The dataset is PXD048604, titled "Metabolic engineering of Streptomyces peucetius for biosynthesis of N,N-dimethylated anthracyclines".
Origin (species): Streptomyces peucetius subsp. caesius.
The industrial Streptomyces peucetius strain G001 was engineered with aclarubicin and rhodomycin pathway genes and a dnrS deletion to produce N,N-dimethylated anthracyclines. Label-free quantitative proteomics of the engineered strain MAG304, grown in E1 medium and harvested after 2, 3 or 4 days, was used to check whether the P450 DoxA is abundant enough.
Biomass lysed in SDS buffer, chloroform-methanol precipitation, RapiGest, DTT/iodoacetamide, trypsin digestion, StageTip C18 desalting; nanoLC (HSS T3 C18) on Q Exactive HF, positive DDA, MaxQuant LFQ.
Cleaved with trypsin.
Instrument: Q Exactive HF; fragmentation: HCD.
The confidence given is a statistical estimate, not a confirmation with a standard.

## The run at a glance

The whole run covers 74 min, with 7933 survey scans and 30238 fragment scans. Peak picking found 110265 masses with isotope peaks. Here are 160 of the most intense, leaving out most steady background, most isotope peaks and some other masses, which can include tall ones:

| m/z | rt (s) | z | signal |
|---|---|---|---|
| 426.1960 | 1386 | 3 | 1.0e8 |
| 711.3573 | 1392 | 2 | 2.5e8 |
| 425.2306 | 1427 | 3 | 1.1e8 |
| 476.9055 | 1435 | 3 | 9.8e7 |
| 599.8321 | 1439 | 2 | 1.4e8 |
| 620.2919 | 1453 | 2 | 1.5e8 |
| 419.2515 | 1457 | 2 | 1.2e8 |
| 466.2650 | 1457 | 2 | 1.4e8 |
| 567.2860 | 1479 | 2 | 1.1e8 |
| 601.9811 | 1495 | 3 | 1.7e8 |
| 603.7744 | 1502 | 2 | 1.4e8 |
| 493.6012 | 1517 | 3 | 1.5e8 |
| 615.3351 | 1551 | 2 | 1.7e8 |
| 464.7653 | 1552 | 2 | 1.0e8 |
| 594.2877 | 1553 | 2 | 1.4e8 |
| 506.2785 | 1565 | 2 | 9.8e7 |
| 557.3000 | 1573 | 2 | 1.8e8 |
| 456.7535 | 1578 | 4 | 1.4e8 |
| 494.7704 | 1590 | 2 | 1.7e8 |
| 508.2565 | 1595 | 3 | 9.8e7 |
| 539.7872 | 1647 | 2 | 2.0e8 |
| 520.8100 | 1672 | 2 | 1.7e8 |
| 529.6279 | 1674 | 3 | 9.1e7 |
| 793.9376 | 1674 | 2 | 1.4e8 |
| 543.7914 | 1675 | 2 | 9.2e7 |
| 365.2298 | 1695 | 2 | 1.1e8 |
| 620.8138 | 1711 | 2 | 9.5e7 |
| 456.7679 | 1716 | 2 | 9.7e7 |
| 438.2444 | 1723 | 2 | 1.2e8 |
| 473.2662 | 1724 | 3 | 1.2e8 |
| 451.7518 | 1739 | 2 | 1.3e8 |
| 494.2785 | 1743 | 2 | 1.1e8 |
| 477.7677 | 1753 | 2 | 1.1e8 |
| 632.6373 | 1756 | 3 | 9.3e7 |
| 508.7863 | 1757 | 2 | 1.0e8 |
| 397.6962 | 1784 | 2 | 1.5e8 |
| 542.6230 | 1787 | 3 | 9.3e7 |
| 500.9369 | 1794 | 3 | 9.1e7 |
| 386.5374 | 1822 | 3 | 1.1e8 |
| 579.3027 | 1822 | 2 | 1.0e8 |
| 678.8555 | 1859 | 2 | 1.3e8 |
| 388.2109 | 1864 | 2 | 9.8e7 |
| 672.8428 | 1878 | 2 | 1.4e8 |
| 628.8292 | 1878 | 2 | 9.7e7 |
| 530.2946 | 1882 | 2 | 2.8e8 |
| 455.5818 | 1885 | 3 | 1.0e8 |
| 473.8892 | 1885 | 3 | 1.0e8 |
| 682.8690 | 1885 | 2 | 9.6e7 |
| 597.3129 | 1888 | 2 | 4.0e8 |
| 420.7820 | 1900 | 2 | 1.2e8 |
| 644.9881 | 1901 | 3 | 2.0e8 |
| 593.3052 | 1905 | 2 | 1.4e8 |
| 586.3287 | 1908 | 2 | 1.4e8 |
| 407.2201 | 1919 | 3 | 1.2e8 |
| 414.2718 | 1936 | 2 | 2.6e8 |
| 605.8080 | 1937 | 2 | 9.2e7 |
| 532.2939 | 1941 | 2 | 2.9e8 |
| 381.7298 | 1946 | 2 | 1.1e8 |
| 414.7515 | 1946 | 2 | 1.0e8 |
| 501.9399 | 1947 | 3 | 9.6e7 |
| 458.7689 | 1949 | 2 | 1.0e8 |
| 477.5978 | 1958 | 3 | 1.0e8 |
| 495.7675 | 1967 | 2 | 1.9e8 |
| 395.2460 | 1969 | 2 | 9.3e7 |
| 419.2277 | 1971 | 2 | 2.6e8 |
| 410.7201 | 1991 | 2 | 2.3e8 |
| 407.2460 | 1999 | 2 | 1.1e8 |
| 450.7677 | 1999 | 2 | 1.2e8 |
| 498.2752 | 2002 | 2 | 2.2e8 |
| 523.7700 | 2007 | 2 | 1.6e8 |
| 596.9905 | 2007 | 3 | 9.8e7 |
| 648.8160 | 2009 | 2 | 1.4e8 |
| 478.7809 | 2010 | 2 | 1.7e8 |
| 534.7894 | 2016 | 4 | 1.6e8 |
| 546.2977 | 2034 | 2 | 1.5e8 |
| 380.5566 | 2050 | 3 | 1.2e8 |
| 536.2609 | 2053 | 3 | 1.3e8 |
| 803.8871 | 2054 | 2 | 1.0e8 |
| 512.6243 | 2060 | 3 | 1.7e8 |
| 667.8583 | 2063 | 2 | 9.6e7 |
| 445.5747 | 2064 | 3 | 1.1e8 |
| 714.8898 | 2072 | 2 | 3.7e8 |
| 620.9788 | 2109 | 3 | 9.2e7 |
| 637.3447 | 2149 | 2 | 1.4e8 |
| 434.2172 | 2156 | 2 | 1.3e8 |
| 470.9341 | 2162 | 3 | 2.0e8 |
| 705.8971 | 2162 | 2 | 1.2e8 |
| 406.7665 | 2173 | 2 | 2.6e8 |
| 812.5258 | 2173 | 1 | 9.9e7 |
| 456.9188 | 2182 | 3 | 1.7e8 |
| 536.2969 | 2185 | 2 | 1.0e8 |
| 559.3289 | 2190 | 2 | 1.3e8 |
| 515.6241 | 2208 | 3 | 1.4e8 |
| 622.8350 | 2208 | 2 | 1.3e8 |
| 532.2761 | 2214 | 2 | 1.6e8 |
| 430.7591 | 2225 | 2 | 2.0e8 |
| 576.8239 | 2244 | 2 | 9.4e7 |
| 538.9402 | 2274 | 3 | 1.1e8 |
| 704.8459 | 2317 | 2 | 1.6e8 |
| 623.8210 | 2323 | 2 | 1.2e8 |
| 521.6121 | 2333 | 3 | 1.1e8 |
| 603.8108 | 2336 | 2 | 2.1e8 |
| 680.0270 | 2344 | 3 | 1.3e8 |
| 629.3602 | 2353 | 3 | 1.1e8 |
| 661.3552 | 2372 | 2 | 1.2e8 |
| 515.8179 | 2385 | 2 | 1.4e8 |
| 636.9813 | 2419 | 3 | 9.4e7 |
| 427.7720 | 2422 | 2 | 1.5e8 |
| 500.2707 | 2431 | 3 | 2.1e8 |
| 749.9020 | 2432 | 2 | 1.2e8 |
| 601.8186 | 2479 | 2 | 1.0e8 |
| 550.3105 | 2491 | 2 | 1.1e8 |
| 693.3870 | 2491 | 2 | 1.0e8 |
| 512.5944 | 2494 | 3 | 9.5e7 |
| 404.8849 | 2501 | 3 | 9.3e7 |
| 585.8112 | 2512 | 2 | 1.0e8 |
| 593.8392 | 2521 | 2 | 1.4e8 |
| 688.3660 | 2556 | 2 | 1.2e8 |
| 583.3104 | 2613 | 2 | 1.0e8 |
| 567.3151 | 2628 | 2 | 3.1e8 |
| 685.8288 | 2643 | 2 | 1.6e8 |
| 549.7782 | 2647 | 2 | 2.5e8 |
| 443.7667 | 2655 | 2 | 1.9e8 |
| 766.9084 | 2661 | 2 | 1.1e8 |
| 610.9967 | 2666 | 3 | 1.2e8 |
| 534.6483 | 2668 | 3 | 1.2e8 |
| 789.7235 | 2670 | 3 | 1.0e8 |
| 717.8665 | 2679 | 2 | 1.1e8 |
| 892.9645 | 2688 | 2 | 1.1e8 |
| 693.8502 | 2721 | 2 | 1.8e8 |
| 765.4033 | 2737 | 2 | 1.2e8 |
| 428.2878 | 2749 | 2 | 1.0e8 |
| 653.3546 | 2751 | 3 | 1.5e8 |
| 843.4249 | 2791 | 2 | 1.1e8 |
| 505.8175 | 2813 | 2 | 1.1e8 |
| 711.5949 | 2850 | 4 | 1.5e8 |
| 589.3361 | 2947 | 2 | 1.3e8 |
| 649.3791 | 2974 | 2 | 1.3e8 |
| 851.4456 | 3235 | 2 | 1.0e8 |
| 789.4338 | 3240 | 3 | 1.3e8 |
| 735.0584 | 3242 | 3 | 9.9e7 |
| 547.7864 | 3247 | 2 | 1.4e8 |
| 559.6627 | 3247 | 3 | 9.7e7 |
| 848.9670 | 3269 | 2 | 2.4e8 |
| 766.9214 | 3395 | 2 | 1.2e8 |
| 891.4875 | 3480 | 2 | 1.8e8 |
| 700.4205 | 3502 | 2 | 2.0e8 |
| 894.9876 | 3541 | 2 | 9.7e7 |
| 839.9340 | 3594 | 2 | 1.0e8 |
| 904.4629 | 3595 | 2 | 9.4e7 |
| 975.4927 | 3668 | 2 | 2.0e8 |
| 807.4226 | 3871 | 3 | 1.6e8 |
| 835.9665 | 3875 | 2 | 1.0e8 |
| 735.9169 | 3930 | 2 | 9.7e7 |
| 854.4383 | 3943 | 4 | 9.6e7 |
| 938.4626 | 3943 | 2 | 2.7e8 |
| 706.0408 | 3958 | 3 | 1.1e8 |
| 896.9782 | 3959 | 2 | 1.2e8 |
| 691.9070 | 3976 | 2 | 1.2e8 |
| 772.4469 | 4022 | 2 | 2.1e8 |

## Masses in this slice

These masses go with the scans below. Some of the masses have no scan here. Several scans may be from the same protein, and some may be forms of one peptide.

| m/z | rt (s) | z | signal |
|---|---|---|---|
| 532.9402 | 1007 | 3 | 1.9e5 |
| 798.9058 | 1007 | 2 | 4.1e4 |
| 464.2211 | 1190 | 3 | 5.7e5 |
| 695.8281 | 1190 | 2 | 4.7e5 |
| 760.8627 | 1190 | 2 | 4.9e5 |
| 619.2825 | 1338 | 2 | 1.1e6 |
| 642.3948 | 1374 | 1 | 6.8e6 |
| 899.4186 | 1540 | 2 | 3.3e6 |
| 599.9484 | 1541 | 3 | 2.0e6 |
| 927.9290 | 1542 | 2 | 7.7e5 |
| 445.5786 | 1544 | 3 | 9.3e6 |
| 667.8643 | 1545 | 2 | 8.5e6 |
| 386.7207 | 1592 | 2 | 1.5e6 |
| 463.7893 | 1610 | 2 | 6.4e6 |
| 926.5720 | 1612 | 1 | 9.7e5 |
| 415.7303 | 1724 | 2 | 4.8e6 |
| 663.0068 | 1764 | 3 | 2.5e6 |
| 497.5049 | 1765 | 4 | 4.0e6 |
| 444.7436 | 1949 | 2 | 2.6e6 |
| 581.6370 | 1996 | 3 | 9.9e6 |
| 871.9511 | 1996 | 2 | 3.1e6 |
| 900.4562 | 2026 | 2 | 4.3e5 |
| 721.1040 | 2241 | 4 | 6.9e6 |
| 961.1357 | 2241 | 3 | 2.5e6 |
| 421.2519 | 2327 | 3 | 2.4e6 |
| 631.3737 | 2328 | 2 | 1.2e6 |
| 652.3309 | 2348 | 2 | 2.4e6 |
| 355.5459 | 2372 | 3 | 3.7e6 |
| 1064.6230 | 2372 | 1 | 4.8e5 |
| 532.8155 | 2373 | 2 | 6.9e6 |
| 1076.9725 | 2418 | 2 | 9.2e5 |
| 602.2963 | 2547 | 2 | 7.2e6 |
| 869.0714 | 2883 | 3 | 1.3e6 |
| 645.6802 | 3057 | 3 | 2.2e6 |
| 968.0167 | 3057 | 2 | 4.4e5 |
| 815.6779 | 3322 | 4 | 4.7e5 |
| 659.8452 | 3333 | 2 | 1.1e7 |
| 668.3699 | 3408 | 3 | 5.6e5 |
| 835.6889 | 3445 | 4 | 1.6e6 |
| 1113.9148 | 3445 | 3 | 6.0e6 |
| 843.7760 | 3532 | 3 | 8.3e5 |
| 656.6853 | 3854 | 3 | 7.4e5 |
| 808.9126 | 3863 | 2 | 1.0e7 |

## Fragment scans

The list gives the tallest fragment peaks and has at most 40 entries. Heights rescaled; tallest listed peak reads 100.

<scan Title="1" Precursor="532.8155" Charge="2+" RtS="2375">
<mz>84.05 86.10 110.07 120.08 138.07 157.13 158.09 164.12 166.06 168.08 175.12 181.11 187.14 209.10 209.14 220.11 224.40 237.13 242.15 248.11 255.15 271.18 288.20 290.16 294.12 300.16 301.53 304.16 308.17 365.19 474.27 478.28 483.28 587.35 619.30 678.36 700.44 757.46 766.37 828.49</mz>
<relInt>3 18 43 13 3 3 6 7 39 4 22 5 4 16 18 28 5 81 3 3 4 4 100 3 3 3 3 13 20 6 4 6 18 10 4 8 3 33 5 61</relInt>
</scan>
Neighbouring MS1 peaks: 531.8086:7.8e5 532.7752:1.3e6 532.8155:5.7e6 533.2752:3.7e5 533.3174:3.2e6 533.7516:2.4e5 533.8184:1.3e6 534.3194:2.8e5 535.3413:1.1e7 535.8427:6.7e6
Shortlist:
1) VHAGILADLR | high, 99%
Matched peaks:
86.10	imm L/I
110.07	imm H
158.09	y1-NH3+
175.12	y1+
181.11	internal-HA-CO
209.10	internal-HA
209.14	a2+
237.13	b2+
242.15	internal-AGI
271.18	y2-NH3+
288.20	y2+
290.16	b3-H2O+
300.16	internal-LAD
308.17	b3+
365.19	b4+
474.27	y4+
478.28	b5+
483.28	y9++
587.35	y5+
700.44	y6+
757.46	y7+
828.49	y8+

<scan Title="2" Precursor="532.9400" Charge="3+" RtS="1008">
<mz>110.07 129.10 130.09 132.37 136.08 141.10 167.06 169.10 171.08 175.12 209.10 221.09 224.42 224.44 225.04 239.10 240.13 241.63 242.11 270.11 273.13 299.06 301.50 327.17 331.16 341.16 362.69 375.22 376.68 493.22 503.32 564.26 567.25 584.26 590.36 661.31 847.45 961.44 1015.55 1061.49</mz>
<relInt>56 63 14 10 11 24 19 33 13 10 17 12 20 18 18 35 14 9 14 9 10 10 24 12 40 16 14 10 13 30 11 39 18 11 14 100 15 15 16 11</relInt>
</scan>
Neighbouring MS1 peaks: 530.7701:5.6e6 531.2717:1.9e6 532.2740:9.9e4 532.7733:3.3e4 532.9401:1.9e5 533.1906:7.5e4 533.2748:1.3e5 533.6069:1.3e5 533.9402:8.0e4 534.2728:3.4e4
Shortlist:
1) KVAHTVYHPAGTC(cam)R | fairly high, 90%
Matched peaks:
110.07	imm H
136.08	imm Y
141.10	b3-H2O++
169.10	internal-PA
175.12	y1+
209.10	internal-AH
327.17	internal-PAGT
331.16	y6++
493.22	y4+
564.26	y5+
661.31	y6+
961.44	y8+
1015.55	b9-H2O+

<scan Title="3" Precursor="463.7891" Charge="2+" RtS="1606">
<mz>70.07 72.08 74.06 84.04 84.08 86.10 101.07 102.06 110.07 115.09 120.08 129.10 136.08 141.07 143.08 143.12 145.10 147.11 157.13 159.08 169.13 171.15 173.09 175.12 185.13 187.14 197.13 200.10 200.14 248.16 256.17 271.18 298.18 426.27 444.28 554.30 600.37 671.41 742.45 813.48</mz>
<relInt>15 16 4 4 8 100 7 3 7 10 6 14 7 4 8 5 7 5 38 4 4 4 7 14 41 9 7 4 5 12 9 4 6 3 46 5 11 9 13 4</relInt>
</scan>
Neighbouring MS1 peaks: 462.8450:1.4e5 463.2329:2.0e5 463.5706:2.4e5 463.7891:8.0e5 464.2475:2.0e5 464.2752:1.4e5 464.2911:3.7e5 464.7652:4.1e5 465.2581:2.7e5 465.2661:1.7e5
Shortlist:
1) IAAAGVPVTK | high, 99%
Matched peaks:
70.07	imm P
72.08	imm V
74.06	imm T
84.08	imm K-NH3
86.10	imm L/I
115.09	internal-AA-CO
129.10	y1-H2O+
143.08	internal-AA
147.11	y1+
157.13	a2+
169.13	internal-VP-CO
185.13	b2+
197.13	internal-VP
200.10	internal-AAG
248.16	y2+
256.17	b3+
298.18	internal-PVT
426.27	y4-H2O+
444.28	y4+
600.37	y6+
671.41	y7+
742.45	y8+
813.48	y9+

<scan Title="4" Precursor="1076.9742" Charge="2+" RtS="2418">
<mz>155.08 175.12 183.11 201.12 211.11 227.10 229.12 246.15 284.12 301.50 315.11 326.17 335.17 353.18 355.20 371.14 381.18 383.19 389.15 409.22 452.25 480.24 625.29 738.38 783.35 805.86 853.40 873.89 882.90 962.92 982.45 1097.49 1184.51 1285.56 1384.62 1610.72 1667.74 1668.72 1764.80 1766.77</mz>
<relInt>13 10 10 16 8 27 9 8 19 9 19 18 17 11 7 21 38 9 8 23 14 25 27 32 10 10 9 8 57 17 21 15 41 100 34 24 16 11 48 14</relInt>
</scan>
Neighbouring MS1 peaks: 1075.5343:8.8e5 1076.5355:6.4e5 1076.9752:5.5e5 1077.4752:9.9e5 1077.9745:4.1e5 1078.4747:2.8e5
Shortlist:
1) EVC(cam)PGPEVTSDEDISEYAR | high, 99%
Matched peaks:
155.08	internal-PG
175.12	y1+
201.12	a2+
211.11	b2-H2O+
227.10	internal-PE
229.12	b2+
246.15	y2+
284.12	internal-GPE
315.11	internal-C(cam)PG
326.17	internal-PEV
371.14	b3-H2O+
381.18	internal-PGPE
383.19	internal-GPEV
389.15	b3+
409.22	y3+
480.24	internal-PGPEV
625.29	y5+
738.38	y6+
805.86	y14++
853.40	y7+
873.89	y16-H2O++
882.90	y16++
962.92	y17++
982.45	y8+
1184.51	y10+
1285.56	y11+
1384.62	y12+
1610.72	y14+
1667.74	y15+
1764.80	y16+

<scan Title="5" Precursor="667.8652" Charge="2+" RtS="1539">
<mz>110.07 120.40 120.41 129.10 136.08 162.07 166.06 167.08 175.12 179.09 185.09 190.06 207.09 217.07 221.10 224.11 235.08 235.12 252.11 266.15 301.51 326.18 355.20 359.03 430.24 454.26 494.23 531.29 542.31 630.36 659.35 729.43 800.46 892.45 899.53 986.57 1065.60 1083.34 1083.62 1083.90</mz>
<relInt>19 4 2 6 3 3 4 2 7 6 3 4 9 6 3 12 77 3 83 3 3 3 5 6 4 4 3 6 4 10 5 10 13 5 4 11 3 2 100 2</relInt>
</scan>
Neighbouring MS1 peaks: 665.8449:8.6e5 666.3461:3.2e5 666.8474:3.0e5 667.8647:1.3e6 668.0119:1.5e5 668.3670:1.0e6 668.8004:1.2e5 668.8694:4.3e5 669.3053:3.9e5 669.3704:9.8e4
Shortlist:
1) NHPSVAVVTSPAR | high, 99%
Matched peaks:
110.07	imm H
167.08	internal-PS-H2O
175.12	y1+
185.09	internal-PS
224.11	a2+
235.08	b2-NH3+
235.12	internal-HP
252.11	b2+
326.18	y3-NH3+
355.20	internal-PSVA
430.24	y4+
454.26	internal-PSVAV
531.29	y5+
542.31	y11++
630.36	y6+
659.35	p-NH3++
729.43	y7+
800.46	y8+
899.53	y9+
986.57	y10+
1065.60	y11-H2O+
1083.62	y11+

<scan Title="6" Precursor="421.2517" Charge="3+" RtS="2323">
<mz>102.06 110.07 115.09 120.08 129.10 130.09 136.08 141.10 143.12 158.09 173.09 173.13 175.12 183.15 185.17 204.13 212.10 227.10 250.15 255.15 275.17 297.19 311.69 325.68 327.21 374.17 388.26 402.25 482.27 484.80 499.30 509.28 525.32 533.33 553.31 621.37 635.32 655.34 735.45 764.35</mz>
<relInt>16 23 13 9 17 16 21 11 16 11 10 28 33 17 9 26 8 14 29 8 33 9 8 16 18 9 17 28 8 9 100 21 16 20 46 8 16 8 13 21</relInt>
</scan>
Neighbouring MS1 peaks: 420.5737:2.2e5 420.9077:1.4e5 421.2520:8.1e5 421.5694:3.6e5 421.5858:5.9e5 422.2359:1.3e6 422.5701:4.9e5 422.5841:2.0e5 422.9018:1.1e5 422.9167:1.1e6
Shortlist:
1) GRLPEPLPGGLR | high, 99%
Matched peaks:
102.06	imm E
158.09	y1-NH3+
175.12	y1+
212.10	internal-PGG
250.15	y5++
325.68	b6++
327.21	b3+
402.25	y4+
482.27	y5-NH3+
499.30	y5+
525.32	a5+
553.31	b5+

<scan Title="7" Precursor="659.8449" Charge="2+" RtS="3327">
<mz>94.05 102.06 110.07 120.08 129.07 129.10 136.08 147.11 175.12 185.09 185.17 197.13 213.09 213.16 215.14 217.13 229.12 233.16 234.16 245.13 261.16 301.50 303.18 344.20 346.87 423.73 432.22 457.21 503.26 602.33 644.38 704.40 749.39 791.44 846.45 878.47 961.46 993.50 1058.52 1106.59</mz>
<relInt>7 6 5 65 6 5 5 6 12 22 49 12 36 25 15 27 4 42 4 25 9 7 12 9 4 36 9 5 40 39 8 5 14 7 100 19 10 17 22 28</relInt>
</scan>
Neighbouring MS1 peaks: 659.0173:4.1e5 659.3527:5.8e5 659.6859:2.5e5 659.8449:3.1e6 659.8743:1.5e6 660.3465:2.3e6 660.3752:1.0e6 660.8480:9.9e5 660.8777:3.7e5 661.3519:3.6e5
Shortlist:
1) FLPDPFVAEAGR | high, 99%
Matched peaks:
102.06	imm E
120.08	imm F
129.07	internal-AG
175.12	y1+
185.09	internal-PD-CO
213.09	internal-PD
217.13	internal-PF-CO
233.16	a2+
245.13	internal-PF
261.16	b2+
303.18	y3+
344.20	internal-PFV
423.73	y8++
432.22	y4+
457.21	internal-PDPF
503.26	y5+
602.33	y6+
749.39	y7+
846.45	y8+
961.46	y9+
1058.52	y10+
Another precursor seems to contribute: IVLDSFQEIVR [z=2] - b2+ 213.16, y5+ 644.38, y6+ 791.44, y7+ 878.47, y8+ 993.50, y9+ 1106.59

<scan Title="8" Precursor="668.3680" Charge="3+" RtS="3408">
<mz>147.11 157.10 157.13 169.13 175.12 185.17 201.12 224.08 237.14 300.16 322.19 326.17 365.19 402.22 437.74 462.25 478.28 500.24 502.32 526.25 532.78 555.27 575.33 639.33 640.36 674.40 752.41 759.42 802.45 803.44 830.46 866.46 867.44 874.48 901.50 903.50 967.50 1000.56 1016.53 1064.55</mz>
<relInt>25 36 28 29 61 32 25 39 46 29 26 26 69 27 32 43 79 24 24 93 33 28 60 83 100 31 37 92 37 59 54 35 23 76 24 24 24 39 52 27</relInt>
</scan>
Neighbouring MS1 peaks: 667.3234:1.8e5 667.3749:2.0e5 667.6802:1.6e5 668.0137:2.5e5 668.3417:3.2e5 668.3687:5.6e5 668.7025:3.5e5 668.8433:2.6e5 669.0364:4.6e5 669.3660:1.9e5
Shortlist:
1) VHQLPVEALDAAGAEELLK | high, 99%
Matched peaks:
147.11	y1+
237.14	b2+
300.16	internal-VEA
326.17	internal-PVE
365.19	b3+
402.22	b7++
437.74	b8++
478.28	b4+
502.32	y4+
575.33	b5+
674.40	b6+
759.42	y7+
803.44	b7+
830.46	y8+
874.48	b8+
901.50	y9+
1016.53	y10+

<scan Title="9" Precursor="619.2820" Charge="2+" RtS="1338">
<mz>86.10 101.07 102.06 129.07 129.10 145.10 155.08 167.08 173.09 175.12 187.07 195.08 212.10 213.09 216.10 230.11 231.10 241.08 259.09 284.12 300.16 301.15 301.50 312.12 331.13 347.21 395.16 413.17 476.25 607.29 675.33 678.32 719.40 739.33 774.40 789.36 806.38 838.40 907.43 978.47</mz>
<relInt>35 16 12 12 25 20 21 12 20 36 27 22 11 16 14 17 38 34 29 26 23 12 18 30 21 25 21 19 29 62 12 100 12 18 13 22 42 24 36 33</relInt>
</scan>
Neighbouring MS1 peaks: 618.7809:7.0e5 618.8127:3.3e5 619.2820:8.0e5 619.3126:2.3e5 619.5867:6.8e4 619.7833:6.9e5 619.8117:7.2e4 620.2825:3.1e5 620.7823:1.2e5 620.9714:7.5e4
Shortlist:
1) EEATQAMETAR at M+1 | high, 99%
Matched peaks:
101.07	imm Q
102.06	a1+
145.10	internal-AT-CO
155.08	internal-AT-H2O
173.09	internal-AT
175.12	y1+
212.10	internal-TQ-H2O
230.11	internal-TQ
231.10	a2+
241.08	b2-H2O+
259.09	b2+
301.15	internal-ATQ
312.12	b3-H2O+
347.21	y3+
413.17	b4-H2O+
476.25	y4+
607.29	y5+
678.32	y6+
789.36	y7-NH3+
806.38	y7+
907.43	y8+
978.47	y9+

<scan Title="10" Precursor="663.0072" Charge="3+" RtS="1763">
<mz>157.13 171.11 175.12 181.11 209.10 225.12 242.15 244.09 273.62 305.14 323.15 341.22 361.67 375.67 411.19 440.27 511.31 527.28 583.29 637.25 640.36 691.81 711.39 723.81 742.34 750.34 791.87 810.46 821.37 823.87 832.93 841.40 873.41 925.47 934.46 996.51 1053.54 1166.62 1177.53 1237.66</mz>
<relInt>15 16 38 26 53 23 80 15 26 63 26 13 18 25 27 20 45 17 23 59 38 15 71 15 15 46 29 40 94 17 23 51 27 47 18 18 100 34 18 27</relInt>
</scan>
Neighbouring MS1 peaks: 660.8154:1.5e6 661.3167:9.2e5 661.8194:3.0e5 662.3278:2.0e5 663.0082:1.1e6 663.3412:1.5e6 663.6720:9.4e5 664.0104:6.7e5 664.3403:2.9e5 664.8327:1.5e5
Shortlist:
1) HANPC(cam)GIAIGADVAEAHRK | high, 99%
Matched peaks:
171.11	internal-GI
181.11	a2+
209.10	b2+
242.15	internal-GIA
244.09	internal-GAD
305.14	b3-H2O+
323.15	b3+
375.67	b7++
411.19	b8++
440.27	y3+
511.31	y4+
527.28	y10++
637.25	b6+
640.36	y5+
711.39	y6+
750.34	b7+
810.46	y7+
821.37	b8+
832.93	y16++
925.47	y8+
934.46	b9+
996.51	y9+
1053.54	y10+
1166.62	y11+
1177.53	b12+
1237.66	y12+

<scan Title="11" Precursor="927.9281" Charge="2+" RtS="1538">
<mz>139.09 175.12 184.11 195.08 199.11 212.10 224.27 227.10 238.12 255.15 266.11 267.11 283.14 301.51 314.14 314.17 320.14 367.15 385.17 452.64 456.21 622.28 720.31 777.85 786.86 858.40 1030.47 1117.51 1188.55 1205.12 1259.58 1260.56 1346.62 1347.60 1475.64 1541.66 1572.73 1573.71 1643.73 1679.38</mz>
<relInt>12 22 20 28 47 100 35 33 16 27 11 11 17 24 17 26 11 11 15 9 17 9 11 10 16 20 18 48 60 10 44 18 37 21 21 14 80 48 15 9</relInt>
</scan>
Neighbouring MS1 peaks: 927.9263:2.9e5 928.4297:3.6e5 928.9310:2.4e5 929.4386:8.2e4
Shortlist:
1) (cam)-GPAPESAASTASDRGEPTP | low, 45%
Matched peaks:
184.11	a2+
199.11	y2-H2O+
212.10	b2+
227.10	internal-PE
255.15	a3+
283.14	b3+
314.14	internal-PES
314.17	y3+
385.17	internal-APES
456.21	y9-H2O++
777.85	y16-H2O++
786.86	y16++
858.40	y8+
1030.47	y10+
1117.51	y11+
1188.55	y12+
1259.58	y13+
1346.62	y14+
1475.64	y15+
1541.66	b16+
1572.73	y16+
1643.73	y17+

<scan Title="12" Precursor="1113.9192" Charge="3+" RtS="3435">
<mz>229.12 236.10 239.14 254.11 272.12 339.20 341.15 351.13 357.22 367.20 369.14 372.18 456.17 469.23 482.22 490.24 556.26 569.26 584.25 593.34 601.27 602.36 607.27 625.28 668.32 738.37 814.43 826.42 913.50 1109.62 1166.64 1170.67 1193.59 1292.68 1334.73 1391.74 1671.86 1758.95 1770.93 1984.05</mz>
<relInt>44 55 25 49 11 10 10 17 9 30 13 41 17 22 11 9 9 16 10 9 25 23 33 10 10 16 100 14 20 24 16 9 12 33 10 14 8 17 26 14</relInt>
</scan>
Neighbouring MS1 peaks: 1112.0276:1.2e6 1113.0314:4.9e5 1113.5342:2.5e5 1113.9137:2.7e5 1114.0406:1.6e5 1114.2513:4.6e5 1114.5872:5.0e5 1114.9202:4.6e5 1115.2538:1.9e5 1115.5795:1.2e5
Shortlist:
1) (ac)-TIDPSSIPNFGGQPKPQAAGPAGPVVPDQDLVK | fairly high, 90%
Matched peaks:
229.12	internal-ID
239.14	b2-H2O+
254.11	internal-PSS-H2O
272.12	internal-PSS
341.15	internal-PDQ
372.18	b3+
456.17	internal-PDQD
469.23	b4+
556.26	b5+
569.26	internal-PDQDL
593.34	internal-PKPQAA
601.27	internal-PNFGGQ
625.28	b6-H2O+
668.32	internal-PDQDLV
738.37	b7-H2O+
814.43	y7+
913.50	y8+
1109.62	y10+
1166.64	y11+
1292.68	y26++
1334.73	y13+
1758.95	y18+

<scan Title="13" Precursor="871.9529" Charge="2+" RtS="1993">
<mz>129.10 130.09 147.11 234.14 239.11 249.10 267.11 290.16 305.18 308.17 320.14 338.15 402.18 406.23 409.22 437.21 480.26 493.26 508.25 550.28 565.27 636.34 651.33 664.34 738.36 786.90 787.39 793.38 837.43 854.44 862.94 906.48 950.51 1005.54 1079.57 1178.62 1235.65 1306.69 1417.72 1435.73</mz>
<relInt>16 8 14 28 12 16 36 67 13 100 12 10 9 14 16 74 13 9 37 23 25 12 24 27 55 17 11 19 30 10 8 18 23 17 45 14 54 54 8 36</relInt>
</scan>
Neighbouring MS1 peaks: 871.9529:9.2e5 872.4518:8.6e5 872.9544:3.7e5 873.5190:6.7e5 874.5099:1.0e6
Shortlist:
1) GLHEAGVELVSTGSTASK | high, 99%
Matched peaks:
129.10	y1-H2O+
130.09	y1-NH3+
147.11	y1+
234.14	y2+
239.11	internal-HE-CO
249.10	internal-HE-H2O
267.11	internal-HE
290.16	b3-H2O+
305.18	y3+
308.17	b3+
320.14	internal-HEA-H2O
338.15	internal-HEA
406.23	y4+
409.22	a4+
437.21	b4+
480.26	a5+
493.26	y5+
508.25	b5+
550.28	y6+
565.27	b6+
636.34	a7+
651.33	y7+
664.34	b7+
738.36	y8+
786.90	y16++
793.38	b8+
837.43	y9+
862.94	p-H2O++
906.48	b9+
950.51	y10+
1005.54	b10+
1079.57	y11+
1178.62	y12+
1235.65	y13+
1306.69	y14+
1417.72	y15-H2O+
1435.73	y15+

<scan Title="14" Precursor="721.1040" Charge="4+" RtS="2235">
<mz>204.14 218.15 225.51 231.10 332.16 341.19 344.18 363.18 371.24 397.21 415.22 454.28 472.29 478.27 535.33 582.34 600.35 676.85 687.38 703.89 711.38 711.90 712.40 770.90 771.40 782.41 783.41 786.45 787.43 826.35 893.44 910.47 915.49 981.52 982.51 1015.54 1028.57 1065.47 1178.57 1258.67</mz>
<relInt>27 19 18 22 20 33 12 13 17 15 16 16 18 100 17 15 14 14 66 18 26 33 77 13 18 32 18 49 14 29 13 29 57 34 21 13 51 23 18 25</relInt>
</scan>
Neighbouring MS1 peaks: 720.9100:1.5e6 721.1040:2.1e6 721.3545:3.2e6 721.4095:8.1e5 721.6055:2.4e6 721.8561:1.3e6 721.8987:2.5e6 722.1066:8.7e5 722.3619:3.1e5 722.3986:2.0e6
Shortlist:
1) YGENPHQPAALYTSGSGGLAQAEQLHGK | fairly high, 90%
Matched peaks:
204.14	y2+
341.19	y3+
363.18	internal-PHQ
454.28	y4+
582.34	y5+
676.85	y14++
711.38	y6+
770.90	y16++
771.40	y16++ 13C
782.41	y7+
826.35	b7+
893.44	b26+++
910.47	y8+
981.52	y9+
1065.47	b10+
1178.57	b11+
Another precursor seems to contribute: IATELEVSQTPVR [z=2] - y3+ 371.24, b4+ 415.22, y4+ 472.29, y5+ 600.35, y6+ 687.38, y7+ 786.45, y8+ 915.49, y11+ 1258.67

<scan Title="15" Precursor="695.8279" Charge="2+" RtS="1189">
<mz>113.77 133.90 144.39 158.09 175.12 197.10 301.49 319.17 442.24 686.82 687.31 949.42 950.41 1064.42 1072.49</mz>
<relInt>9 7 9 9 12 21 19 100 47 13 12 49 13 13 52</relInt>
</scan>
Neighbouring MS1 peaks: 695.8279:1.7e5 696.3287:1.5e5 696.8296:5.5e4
Shortlist:
1) GRLDGQQAMDGSR | fairly high, 90%
Matched peaks:
158.09	y1-NH3+
175.12	y1+
197.10	b2-NH3+
319.17	y3+
442.24	b4+
686.82	p-H2O++
687.31	p-NH3++
949.42	y9+
1072.49	b10+

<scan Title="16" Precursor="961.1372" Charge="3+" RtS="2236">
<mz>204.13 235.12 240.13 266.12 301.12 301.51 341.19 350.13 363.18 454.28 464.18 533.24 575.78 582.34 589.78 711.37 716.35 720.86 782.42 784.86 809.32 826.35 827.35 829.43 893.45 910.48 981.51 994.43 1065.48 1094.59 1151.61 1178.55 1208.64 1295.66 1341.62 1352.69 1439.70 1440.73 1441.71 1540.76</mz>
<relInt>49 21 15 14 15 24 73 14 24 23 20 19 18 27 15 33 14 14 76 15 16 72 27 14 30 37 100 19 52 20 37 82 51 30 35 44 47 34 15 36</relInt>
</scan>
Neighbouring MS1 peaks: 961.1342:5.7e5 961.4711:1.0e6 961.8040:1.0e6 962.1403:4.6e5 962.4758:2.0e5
Same neutral mass as scan 14, in a different charge state and at about the same time. Recurring here: that scan's y2+, y3+, y4+, y5+, y6+, y7+, y8+ and y9+.
Shortlist:
1) YGENPHQPAALYTSGSGGLAQAEQLHGK | high, 99%
Matched peaks:
204.13	y2+
235.12	internal-PH
240.13	internal-PAA
266.12	internal-HQ
301.12	internal-GEN
341.19	y3+
350.13	b3+
363.18	internal-PHQ
454.28	y4+
464.18	b4+
533.24	b10++
582.34	y5+
589.78	b11++
711.37	y6+
782.42	y7+
784.86	b15-H2O++
809.32	b7-NH3+
826.35	b7+
893.45	y8-NH3+
910.48	y8+
981.51	y9+
994.43	b9+
1065.48	b10+
1094.59	y10+
1151.61	y11+
1178.55	b11+
1208.64	y12+
1295.66	y13+
1341.62	b12+
1352.69	y14+
1439.70	y15+
1540.76	y16+

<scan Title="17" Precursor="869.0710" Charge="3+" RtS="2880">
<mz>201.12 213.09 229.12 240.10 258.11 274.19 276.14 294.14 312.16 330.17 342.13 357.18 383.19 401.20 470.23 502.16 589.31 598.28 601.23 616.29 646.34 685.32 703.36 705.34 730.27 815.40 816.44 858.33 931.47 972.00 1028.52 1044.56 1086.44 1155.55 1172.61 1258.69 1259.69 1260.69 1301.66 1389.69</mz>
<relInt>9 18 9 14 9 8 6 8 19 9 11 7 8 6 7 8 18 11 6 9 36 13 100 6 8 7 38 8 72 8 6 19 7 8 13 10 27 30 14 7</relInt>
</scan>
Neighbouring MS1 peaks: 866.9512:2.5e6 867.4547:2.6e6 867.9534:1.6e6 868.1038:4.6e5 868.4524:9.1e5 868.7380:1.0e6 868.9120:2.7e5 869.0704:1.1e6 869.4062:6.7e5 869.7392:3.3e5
Shortlist:
1) ETVASGASPDEC(cam)VEQIDIGGPSMVR at M+1 | high, 99%
Matched peaks:
201.12	internal-TV
213.09	b2-H2O+
229.12	internal-VE
240.10	internal-EQ-H2O
258.11	internal-EQ
274.19	y2+
312.16	b3-H2O+
330.17	b3+
342.13	internal-PDE
357.18	internal-VEQ
383.19	b4-H2O+
401.20	b4+
470.23	b5-H2O+
502.16	internal-PDEC(cam)
589.31	y5+
598.28	b7-H2O+
601.23	internal-PDEC(cam)V
616.29	b7+
646.34	y6+
685.32	b8-H2O+
703.36	y7+
730.27	internal-PDEC(cam)VE
816.44	y8+
931.47	y9+
1044.56	y10+
1172.61	y11+
1301.66	y12+

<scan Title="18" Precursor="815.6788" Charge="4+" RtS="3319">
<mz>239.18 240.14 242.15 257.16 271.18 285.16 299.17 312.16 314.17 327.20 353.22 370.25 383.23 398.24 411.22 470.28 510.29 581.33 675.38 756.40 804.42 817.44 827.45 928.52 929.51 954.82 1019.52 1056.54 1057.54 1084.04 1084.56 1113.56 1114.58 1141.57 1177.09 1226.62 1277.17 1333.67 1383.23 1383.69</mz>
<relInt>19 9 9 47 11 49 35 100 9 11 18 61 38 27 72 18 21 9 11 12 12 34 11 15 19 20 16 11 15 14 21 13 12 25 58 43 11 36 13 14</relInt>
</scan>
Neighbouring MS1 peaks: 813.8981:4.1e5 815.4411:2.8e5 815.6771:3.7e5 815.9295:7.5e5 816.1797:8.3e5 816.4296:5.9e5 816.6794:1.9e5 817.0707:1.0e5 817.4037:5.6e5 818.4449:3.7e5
Shortlist:
1) LAGGVPVDVVADETTGYRVSVEQLEAARTEK | fairly high, 90%
Matched peaks:
242.15	b3+
271.18	a4+
285.16	internal-AGGV
299.17	b4+
312.16	internal-PVD
314.17	internal-VDV
353.22	internal-GVPV
370.25	a5+
398.24	b5+
411.22	internal-VPVD
510.29	internal-PVDVV
581.33	internal-PVDVVA
675.38	y6+
804.42	y7+
954.82	y26+++
1019.52	y18++
1084.04	y19++
1141.57	y20++
1177.09	y21++
1226.62	y22++
1333.67	y24++

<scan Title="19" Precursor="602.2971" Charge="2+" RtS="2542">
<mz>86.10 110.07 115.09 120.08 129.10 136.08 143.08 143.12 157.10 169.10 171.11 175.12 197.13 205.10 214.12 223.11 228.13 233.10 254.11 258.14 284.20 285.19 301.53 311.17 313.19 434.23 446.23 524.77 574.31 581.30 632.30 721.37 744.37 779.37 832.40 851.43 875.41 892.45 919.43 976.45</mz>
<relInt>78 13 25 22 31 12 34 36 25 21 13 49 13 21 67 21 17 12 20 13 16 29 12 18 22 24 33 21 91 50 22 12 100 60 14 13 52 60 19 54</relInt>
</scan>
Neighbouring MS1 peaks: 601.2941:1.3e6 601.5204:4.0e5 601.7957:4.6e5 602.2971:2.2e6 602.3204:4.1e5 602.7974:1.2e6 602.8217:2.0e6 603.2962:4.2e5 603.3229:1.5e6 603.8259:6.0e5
Shortlist:
1) AGVTMYFTGTR | high, 99%
Matched peaks:
120.08	imm F
136.08	imm Y
175.12	y1+
228.13	b3+
258.14	internal-GVT
311.17	b4-H2O+
434.23	y4+
581.30	y5+
744.37	y6+
875.41	y7+
976.45	y8+

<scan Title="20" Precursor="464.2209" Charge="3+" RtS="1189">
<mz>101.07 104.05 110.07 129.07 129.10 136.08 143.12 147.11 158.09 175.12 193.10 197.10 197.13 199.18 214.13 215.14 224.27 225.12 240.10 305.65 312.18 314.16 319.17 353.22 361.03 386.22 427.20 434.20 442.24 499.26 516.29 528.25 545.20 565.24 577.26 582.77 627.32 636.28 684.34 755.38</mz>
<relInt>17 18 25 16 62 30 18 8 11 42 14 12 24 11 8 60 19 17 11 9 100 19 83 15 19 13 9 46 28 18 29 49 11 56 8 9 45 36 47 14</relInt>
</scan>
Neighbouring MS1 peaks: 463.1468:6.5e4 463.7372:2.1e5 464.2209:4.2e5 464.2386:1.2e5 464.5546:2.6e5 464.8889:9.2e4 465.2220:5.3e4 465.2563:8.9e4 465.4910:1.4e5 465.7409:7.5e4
The same neutral mass as scan 15, at another charge and at about the same time. The peaks in common include scan 15's b4+, y1+ and y3+.
Shortlist:
1) GRLDGQQAMDGSR | high, 99%
Matched peaks:
101.07	imm Q
104.05	imm M
158.09	y1-NH3+
175.12	y1+
197.10	b2-NH3+
214.13	b2+
305.65	b6-NH3++
314.16	b6++
319.17	y3+
434.20	y4+
442.24	b4+
499.26	b5+
565.24	y5+
627.32	b6+
636.28	y6+
755.38	b7+

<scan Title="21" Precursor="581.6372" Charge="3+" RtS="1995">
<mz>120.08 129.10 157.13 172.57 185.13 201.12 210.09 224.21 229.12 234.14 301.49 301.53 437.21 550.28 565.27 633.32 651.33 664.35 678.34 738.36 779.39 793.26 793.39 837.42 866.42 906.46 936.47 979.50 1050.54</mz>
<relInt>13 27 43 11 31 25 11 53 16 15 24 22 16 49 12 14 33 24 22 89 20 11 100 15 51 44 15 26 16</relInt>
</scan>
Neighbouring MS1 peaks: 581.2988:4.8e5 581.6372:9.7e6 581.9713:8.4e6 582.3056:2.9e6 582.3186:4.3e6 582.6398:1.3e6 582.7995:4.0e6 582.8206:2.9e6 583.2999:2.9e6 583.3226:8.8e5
Same neutral mass as scan 13, at another charge and at about the same time. Shared peaks include scan 13's b7+, b8+, b9+, y2+, y6+, y7+, y8+ and y9+.
Shortlist:
1) GLHEAGVELVSTGSTASK | high, 99%
Matched peaks:
129.10	y1-H2O+
201.12	internal-VE-CO
229.12	internal-VE
234.14	y2+
437.21	b4+
550.28	y6+
565.27	b6+
633.32	y7-H2O+
651.33	y7+
664.35	b7+
738.36	y8+
793.39	b8+
837.42	y9+
906.46	b9+

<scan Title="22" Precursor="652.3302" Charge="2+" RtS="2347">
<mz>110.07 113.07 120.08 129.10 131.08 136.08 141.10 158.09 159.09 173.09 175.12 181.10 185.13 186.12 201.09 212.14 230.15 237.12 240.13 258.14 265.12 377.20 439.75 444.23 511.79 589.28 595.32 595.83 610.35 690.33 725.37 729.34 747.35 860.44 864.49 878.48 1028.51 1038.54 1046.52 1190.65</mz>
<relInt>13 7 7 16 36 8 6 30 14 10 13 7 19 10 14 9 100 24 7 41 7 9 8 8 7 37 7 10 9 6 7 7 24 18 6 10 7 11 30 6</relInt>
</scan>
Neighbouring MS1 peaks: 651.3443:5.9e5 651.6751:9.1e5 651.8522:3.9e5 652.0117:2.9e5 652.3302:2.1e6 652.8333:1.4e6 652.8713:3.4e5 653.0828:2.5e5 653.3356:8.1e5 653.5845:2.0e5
Shortlist:
1) (cam)-TVWLGTPDTEK | medium, 65%
Matched peaks:
129.10	y1-H2O+
131.08	a1+
159.09	imm W
230.15	a2+
240.13	b2-H2O+
258.14	b2+
377.20	y3+
444.23	b3+
589.28	y5+
690.33	y6+
729.34	y7-H2O+
747.35	y7+
860.44	y8+
1028.51	b9+
1046.52	y9+

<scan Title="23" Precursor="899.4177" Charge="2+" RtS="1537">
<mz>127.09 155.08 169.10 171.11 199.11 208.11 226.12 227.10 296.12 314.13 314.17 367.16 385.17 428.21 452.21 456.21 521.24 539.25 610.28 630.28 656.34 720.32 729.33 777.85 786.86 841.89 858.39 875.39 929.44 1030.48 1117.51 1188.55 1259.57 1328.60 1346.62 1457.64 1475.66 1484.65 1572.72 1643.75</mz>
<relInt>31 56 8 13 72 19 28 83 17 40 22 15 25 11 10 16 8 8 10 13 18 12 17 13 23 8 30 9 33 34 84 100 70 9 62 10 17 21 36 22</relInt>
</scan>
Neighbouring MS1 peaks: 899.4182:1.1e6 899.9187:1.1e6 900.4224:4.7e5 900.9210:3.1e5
Shortlist:
1) GPAPESAASTASDRGEPTP | high, 99%
Matched peaks:
127.09	a2+
155.08	b2+
169.10	internal-PA
199.11	y2-H2O+
208.11	b3-H2O+
226.12	b3+
227.10	internal-PE
296.12	internal-PES-H2O
314.13	internal-PES
314.17	y3+
385.17	internal-APES
452.21	b5+
456.21	internal-PESAA
521.24	b6-H2O+
539.25	b6+
610.28	b7+
656.34	y6+
729.33	y15-H2O++
777.85	y16-H2O++
786.86	y16++
841.89	b18++
858.39	y8+
929.44	y9+
1030.48	y10+
1117.51	y11+
1188.55	y12+
1328.60	y14-H2O+
1346.62	y14+
1457.64	y15-H2O+
1475.66	y15+
1484.65	b16+
1572.72	y16+
1643.75	y17+

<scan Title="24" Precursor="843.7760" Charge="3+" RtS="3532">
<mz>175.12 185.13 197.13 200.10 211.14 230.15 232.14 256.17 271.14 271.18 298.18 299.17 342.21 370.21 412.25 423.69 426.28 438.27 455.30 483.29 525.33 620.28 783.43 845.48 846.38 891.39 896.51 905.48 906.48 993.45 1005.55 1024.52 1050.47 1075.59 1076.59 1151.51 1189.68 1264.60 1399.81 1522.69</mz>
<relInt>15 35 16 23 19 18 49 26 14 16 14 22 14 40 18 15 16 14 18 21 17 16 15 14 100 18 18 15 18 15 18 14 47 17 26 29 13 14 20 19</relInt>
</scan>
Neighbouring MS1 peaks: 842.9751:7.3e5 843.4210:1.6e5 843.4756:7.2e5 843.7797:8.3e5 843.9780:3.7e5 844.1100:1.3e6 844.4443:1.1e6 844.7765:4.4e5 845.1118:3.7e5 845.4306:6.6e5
Shortlist:
1) IAAAGVPVTKVEELTGFPEC(cam)LDGR | high, 99%
Matched peaks:
175.12	y1+
185.13	b2+
197.13	internal-VP
200.10	internal-AAG
230.15	internal-TK
232.14	y2+
256.17	b3+
271.14	internal-AAAG
298.18	internal-PVT
299.17	internal-AAGV
423.69	y7++
426.28	internal-PVTK
455.30	a6+
483.29	b6+
620.28	y5+
846.38	y7+
993.45	y8+
1050.47	y9+
1151.51	y10+
1264.60	y11+
1522.69	y13+

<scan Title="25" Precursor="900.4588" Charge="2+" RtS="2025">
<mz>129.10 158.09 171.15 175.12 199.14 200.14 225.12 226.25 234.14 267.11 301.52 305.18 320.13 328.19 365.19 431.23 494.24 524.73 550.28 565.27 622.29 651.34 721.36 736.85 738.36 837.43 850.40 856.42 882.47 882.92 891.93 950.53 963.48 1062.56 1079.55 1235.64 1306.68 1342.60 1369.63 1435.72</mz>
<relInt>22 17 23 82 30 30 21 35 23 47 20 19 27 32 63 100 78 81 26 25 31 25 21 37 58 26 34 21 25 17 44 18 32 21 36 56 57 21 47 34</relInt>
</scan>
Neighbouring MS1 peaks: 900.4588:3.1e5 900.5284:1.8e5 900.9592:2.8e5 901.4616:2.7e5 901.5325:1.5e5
Shortlist:
1) (cam)-GLHEAGVELVSTGSTASK | low, 45%
2) GLH(cam)EAGVELVSTGSTASK | very low, 25%
Localization is not certain.
Matched peaks for the leading candidate:
129.10	y1-H2O+
200.14	a2+
234.14	y2+
267.11	internal-HE
305.18	y3+
365.19	b3+
494.24	b4+
550.28	y6+
565.27	b5+
622.29	b6+
651.34	y7+
721.36	b7+
738.36	y8+
837.43	y9+
850.40	b8+
950.53	y10+
963.48	b9+
1062.56	b10+
1079.55	y11+
1235.64	y13+
1306.68	y14+
1435.72	y15+

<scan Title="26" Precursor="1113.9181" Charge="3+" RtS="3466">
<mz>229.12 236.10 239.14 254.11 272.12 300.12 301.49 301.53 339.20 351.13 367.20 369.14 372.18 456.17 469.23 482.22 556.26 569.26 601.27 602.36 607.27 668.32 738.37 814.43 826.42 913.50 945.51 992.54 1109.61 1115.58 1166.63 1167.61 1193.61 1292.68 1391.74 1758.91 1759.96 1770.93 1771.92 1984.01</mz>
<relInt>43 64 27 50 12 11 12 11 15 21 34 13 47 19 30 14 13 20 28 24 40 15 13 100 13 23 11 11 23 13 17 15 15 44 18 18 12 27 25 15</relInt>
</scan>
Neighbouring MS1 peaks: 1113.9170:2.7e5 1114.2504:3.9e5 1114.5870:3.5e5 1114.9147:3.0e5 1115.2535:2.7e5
The same precursor as scan 12. Shared peaks include scan 12's b3+, b4+, b5+, y7+, y8+, y10+, y11+ and y26++.
Shortlist:
1) (ac)-TIDPSSIPNFGGQPKPQAAGPAGPVVPDQDLVK | fairly high, 90%
Matched peaks:
229.12	internal-ID
239.14	b2-H2O+
254.11	internal-PSS-H2O
272.12	internal-PSS
300.12	internal-DPS
372.18	b3+
456.17	internal-PDQD
469.23	b4+
556.26	b5+
569.26	internal-PDQDL
601.27	internal-PNFGGQ
602.36	y5+
668.32	internal-PDQDLV
738.37	b7-H2O+
814.43	y7+
913.50	y8+
992.54	y20++
1109.61	y10+
1166.63	y11+
1292.68	y26++
1391.74	y14+
1758.91	y18+

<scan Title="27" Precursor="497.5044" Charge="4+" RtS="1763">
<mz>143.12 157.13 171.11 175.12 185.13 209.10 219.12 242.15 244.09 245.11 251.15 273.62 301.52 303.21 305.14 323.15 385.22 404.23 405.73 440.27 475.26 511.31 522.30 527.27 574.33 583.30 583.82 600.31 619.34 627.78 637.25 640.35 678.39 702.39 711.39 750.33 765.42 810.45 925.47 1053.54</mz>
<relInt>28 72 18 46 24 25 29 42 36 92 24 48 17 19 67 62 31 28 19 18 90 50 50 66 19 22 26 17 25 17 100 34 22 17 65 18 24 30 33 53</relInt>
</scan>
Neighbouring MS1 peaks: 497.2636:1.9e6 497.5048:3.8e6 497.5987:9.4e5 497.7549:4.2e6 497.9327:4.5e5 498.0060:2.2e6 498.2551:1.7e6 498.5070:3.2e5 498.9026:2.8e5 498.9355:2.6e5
Same neutral mass as scan 10, in a different charge state and at about the same time. The peaks in common include that scan's y3+, y4+, y5+, y6+, y7+, y8+, y10+ and y10++.
Shortlist:
1) HANPC(cam)GIAIGADVAEAHRK | high, 99%
Matched peaks:
143.12	internal-GI-CO
157.13	internal-IA-CO
171.11	internal-GI
185.13	internal-IA
209.10	b2+
242.15	internal-GIA
244.09	internal-GAD
303.21	y2+
305.14	b3-H2O+
323.15	b3+
405.73	y7++
440.27	y3+
511.31	y4+
527.27	y10++
583.82	y11++
619.34	y12++
637.25	b6+
640.35	y5+
711.39	y6+
750.33	b7+
810.45	y7+
925.47	y8+
1053.54	y10+
Another precursor seems to contribute: IHTTFSQTVAATGR [z=3] - y1+ 175.12, b2+ 251.15, y4+ 404.23, y5+ 475.26, y6+ 574.33, b5+ 600.31

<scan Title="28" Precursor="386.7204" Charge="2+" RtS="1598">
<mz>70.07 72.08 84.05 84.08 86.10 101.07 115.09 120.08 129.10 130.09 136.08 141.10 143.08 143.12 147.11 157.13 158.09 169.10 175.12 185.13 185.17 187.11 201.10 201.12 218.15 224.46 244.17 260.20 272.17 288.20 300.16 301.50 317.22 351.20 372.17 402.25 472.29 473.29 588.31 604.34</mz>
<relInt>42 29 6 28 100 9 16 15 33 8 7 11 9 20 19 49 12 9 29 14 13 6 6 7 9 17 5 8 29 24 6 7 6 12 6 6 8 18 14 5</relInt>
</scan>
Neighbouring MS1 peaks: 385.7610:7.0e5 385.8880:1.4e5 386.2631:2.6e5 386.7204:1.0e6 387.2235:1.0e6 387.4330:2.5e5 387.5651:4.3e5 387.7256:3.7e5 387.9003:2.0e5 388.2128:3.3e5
Shortlist:
1) ALDAGLGR | medium, 80%
Matched peaks:
86.10	imm L/I
157.13	a2+
158.09	y1-NH3+
175.12	y1+
185.13	b2+
300.16	b3+
351.20	y7++
402.25	y4+
473.29	y5+
588.31	y6+

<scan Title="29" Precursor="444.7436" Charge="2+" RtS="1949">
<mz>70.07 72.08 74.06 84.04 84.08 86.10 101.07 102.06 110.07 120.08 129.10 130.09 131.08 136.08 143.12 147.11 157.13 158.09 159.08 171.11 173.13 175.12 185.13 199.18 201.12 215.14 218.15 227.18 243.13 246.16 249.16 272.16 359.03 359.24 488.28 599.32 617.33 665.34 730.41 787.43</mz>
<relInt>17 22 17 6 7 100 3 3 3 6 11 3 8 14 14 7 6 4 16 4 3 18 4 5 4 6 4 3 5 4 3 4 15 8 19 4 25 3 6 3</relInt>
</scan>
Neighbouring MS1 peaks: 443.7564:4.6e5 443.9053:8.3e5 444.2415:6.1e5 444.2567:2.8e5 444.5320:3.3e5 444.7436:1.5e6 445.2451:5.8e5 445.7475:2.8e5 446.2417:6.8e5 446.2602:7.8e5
Shortlist:
1) TGLEELAR | high, 99%
Matched peaks:
74.06	a1+
84.04	imm E-H2O
86.10	imm L/I
102.06	imm E
131.08	a2+
143.12	internal-GL-CO
157.13	internal-LA-CO
158.09	y1-NH3+
159.08	b2+
171.11	internal-GL
175.12	y1+
185.13	internal-LA
215.14	internal-LE-CO
243.13	internal-LE
246.16	y2+
272.16	b3+
359.24	y3+
488.28	y4+
599.32	y5-H2O+
617.33	y5+
730.41	y6+
787.43	y7+

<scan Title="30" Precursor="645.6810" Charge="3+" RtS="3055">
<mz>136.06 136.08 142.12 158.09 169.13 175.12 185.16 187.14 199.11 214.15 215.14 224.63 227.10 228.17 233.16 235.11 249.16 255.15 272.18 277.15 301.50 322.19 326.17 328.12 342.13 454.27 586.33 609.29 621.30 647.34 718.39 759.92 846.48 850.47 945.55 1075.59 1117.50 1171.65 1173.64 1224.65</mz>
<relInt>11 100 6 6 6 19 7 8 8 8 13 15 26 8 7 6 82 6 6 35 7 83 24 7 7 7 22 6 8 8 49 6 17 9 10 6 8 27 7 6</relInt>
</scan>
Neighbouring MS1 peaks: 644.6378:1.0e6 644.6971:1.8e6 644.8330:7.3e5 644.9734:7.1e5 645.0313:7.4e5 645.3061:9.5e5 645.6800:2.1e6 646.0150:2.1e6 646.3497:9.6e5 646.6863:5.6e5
Shortlist:
1) LYLTSADPEVKPALDFR | fairly high, 90%
Matched peaks:
136.08	imm Y
158.09	y1-NH3+
175.12	y1+
187.14	internal-LT-CO
199.11	internal-PE-CO
215.14	internal-LT
227.10	internal-PE
228.17	internal-VK
249.16	a2+
277.15	b2+
322.19	y2+
326.17	internal-PEV
342.13	internal-DPE
454.27	internal-PEVK
586.33	y10++
718.39	y6+
846.48	y7+
945.55	y8+
1171.65	y10+

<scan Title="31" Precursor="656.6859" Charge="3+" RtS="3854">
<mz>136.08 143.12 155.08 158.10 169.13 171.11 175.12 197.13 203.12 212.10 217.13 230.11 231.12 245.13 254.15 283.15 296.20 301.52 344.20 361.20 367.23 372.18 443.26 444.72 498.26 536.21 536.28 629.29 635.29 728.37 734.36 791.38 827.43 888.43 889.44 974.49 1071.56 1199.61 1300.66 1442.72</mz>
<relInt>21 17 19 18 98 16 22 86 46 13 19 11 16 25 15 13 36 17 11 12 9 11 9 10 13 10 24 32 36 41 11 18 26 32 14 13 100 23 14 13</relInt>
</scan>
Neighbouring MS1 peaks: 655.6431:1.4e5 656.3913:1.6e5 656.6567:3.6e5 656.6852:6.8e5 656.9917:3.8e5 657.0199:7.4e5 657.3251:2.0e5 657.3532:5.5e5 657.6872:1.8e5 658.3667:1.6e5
Shortlist:
1) MVPVVAATGAPFVVMHWR | high, 99%
Matched peaks:
175.12	y1+
203.12	a2+
212.10	internal-ATG-H2O
230.11	internal-ATG
231.12	b2+
296.20	internal-VPV
344.20	internal-PFV
361.20	y2+
367.23	internal-PVVA
443.26	internal-PFVV
498.26	y3+
536.28	y8++
629.29	y4+
728.37	y5+
827.43	y6+
974.49	y7+
1071.56	y8+
1199.61	y10+
1300.66	y11+
1442.72	y13+
Another precursor seems to contribute: YFDGLELLEPGVVSC(cam)NR [z=3] - y5+ 635.29, y6+ 734.36, y7+ 791.38, y8+ 888.43

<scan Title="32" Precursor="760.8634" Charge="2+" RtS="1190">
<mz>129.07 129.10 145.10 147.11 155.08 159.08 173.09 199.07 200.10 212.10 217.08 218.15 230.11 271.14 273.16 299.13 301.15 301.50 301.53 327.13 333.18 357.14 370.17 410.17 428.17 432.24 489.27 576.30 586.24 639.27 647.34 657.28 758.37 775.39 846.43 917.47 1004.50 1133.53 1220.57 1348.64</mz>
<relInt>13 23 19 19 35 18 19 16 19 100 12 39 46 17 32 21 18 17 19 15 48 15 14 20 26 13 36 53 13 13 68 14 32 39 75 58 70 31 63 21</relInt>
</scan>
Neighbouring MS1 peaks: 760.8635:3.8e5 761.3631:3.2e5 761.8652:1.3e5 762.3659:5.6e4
Shortlist:
1) ATGASESAAQASGVDAK | high, 99%
Matched peaks:
129.07	internal-GA
129.10	y1-H2O+
145.10	a2+
147.11	y1+
155.08	b2-H2O+
159.08	internal-TG
173.09	b2+
199.07	internal-SE-H2O
200.10	internal-AQ
212.10	b3-H2O+
217.08	internal-SE
218.15	y2+
230.11	b3+
271.14	internal-AAQ
273.16	a4+
301.15	b4+
333.18	y3+
370.17	b5-H2O+
432.24	y4+
489.27	y5+
576.30	y6+
586.24	b7-H2O+
647.34	y7+
657.28	b8-H2O+
758.37	y8-NH3+
775.39	y8+
846.43	y9+
917.47	y10+
1004.50	y11+
1133.53	y12+
1220.57	y13+
1348.64	y15+

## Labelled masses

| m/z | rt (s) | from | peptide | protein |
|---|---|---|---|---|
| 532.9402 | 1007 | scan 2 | KVAHTVYHPAGTC(cam)R | GMC family oxidoreductase N-terminal domain-containing protein (A0ABY6IAR3) |
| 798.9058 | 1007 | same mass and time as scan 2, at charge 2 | KVAHTVYHPAGTC(cam)R | GMC family oxidoreductase N-terminal domain-containing protein (A0ABY6IAR3) |
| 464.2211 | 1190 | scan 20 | GRLDGQQAMDGSR | - |
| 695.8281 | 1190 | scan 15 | GRLDGQQAMDGSR | - |
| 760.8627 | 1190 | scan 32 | ATGASESAAQASGVDAK | - |
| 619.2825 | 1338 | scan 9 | EEATQAMETAR at M+1 | - |
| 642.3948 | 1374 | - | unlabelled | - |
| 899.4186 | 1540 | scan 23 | GPAPESAASTASDRGEPTP | - |
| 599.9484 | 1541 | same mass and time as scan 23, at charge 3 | GPAPESAASTASDRGEPTP | - |
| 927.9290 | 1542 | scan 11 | (cam)-GPAPESAASTASDRGEPTP (only a guess) | - |
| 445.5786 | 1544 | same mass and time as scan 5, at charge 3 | NHPSVAVVTSPAR | purH |
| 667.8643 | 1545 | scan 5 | NHPSVAVVTSPAR | purH |
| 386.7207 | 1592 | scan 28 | ALDAGLGR (uncertain) | - |
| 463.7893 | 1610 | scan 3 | IAAAGVPVTK | purH |
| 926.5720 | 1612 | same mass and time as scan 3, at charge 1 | IAAAGVPVTK | purH |
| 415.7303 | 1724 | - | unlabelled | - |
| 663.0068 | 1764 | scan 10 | HANPC(cam)GIAIGADVAEAHRK | purH |
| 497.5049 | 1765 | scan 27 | HANPC(cam)GIAIGADVAEAHRK | purH |
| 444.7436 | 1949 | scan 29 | TGLEELAR | purH |
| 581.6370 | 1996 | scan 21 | GLHEAGVELVSTGSTASK | purH |
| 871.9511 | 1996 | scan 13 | GLHEAGVELVSTGSTASK | purH |
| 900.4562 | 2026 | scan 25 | (cam)-GLHEAGVELVSTGSTASK (only a guess) | purH, if the peptide is right |
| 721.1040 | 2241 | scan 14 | YGENPHQPAALYTSGSGGLAQAEQLHGK | purH |
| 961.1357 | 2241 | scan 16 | YGENPHQPAALYTSGSGGLAQAEQLHGK | purH |
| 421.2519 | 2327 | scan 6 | GRLPEPLPGGLR | - |
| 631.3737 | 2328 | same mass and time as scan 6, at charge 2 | GRLPEPLPGGLR | - |
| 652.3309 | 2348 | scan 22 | (cam)-TVWLGTPDTEK (uncertain) | - |
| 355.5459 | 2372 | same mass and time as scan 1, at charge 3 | VHAGILADLR | purH |
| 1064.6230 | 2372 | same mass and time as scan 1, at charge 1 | VHAGILADLR | purH |
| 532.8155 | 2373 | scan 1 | VHAGILADLR | purH |
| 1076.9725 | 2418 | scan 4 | EVC(cam)PGPEVTSDEDISEYAR | GMC family oxidoreductase N-terminal domain-containing protein (A0ABY6IAR3) |
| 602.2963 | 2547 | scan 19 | AGVTMYFTGTR | purH |
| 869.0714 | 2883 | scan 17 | ETVASGASPDEC(cam)VEQIDIGGPSMVR at M+1 | purH |
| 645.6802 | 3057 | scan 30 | LYLTSADPEVKPALDFR | GMC family oxidoreductase N-terminal domain-containing protein (A0ABY6IAR3) |
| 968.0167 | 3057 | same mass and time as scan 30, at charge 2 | LYLTSADPEVKPALDFR | GMC family oxidoreductase N-terminal domain-containing protein (A0ABY6IAR3) |
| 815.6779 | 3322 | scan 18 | LAGGVPVDVVADETTGYRVSVEQLEAARTEK | - |
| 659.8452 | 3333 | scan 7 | FLPDPFVAEAGR | - |
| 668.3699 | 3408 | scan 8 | VHQLPVEALDAAGAEELLK | - |
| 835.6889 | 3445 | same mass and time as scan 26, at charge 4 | (ac)-TIDPSSIPNFGGQPKPQAAGPAGPVVPDQDLVK | - |
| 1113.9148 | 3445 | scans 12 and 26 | (ac)-TIDPSSIPNFGGQPKPQAAGPAGPVVPDQDLVK | - |
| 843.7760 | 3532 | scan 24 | IAAAGVPVTKVEELTGFPEC(cam)LDGR | purH |
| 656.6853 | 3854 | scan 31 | MVPVVAATGAPFVVMHWR | - |
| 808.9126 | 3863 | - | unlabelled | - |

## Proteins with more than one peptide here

- Scans 1, 3, 5, 10, 13, 14, 16, 17, 19, 21, 24, 27 and 29: 10 peptides of Bifunctional purine biosynthesis protein PurH (purH, A0ABY6IB58). These scans cover residues 22-71, 79-88, 116-140, 145-157, 225-252, 282-300 and 507-517 of its 521 residues. Scan 25 may belong here too.
- Scans 2, 4 and 30: 3 peptides of GMC family oxidoreductase N-terminal domain-containing protein (OGH68_22450, A0ABY6IAR3). These scans cover residues 366-382 and 418-450 of its 515 residues.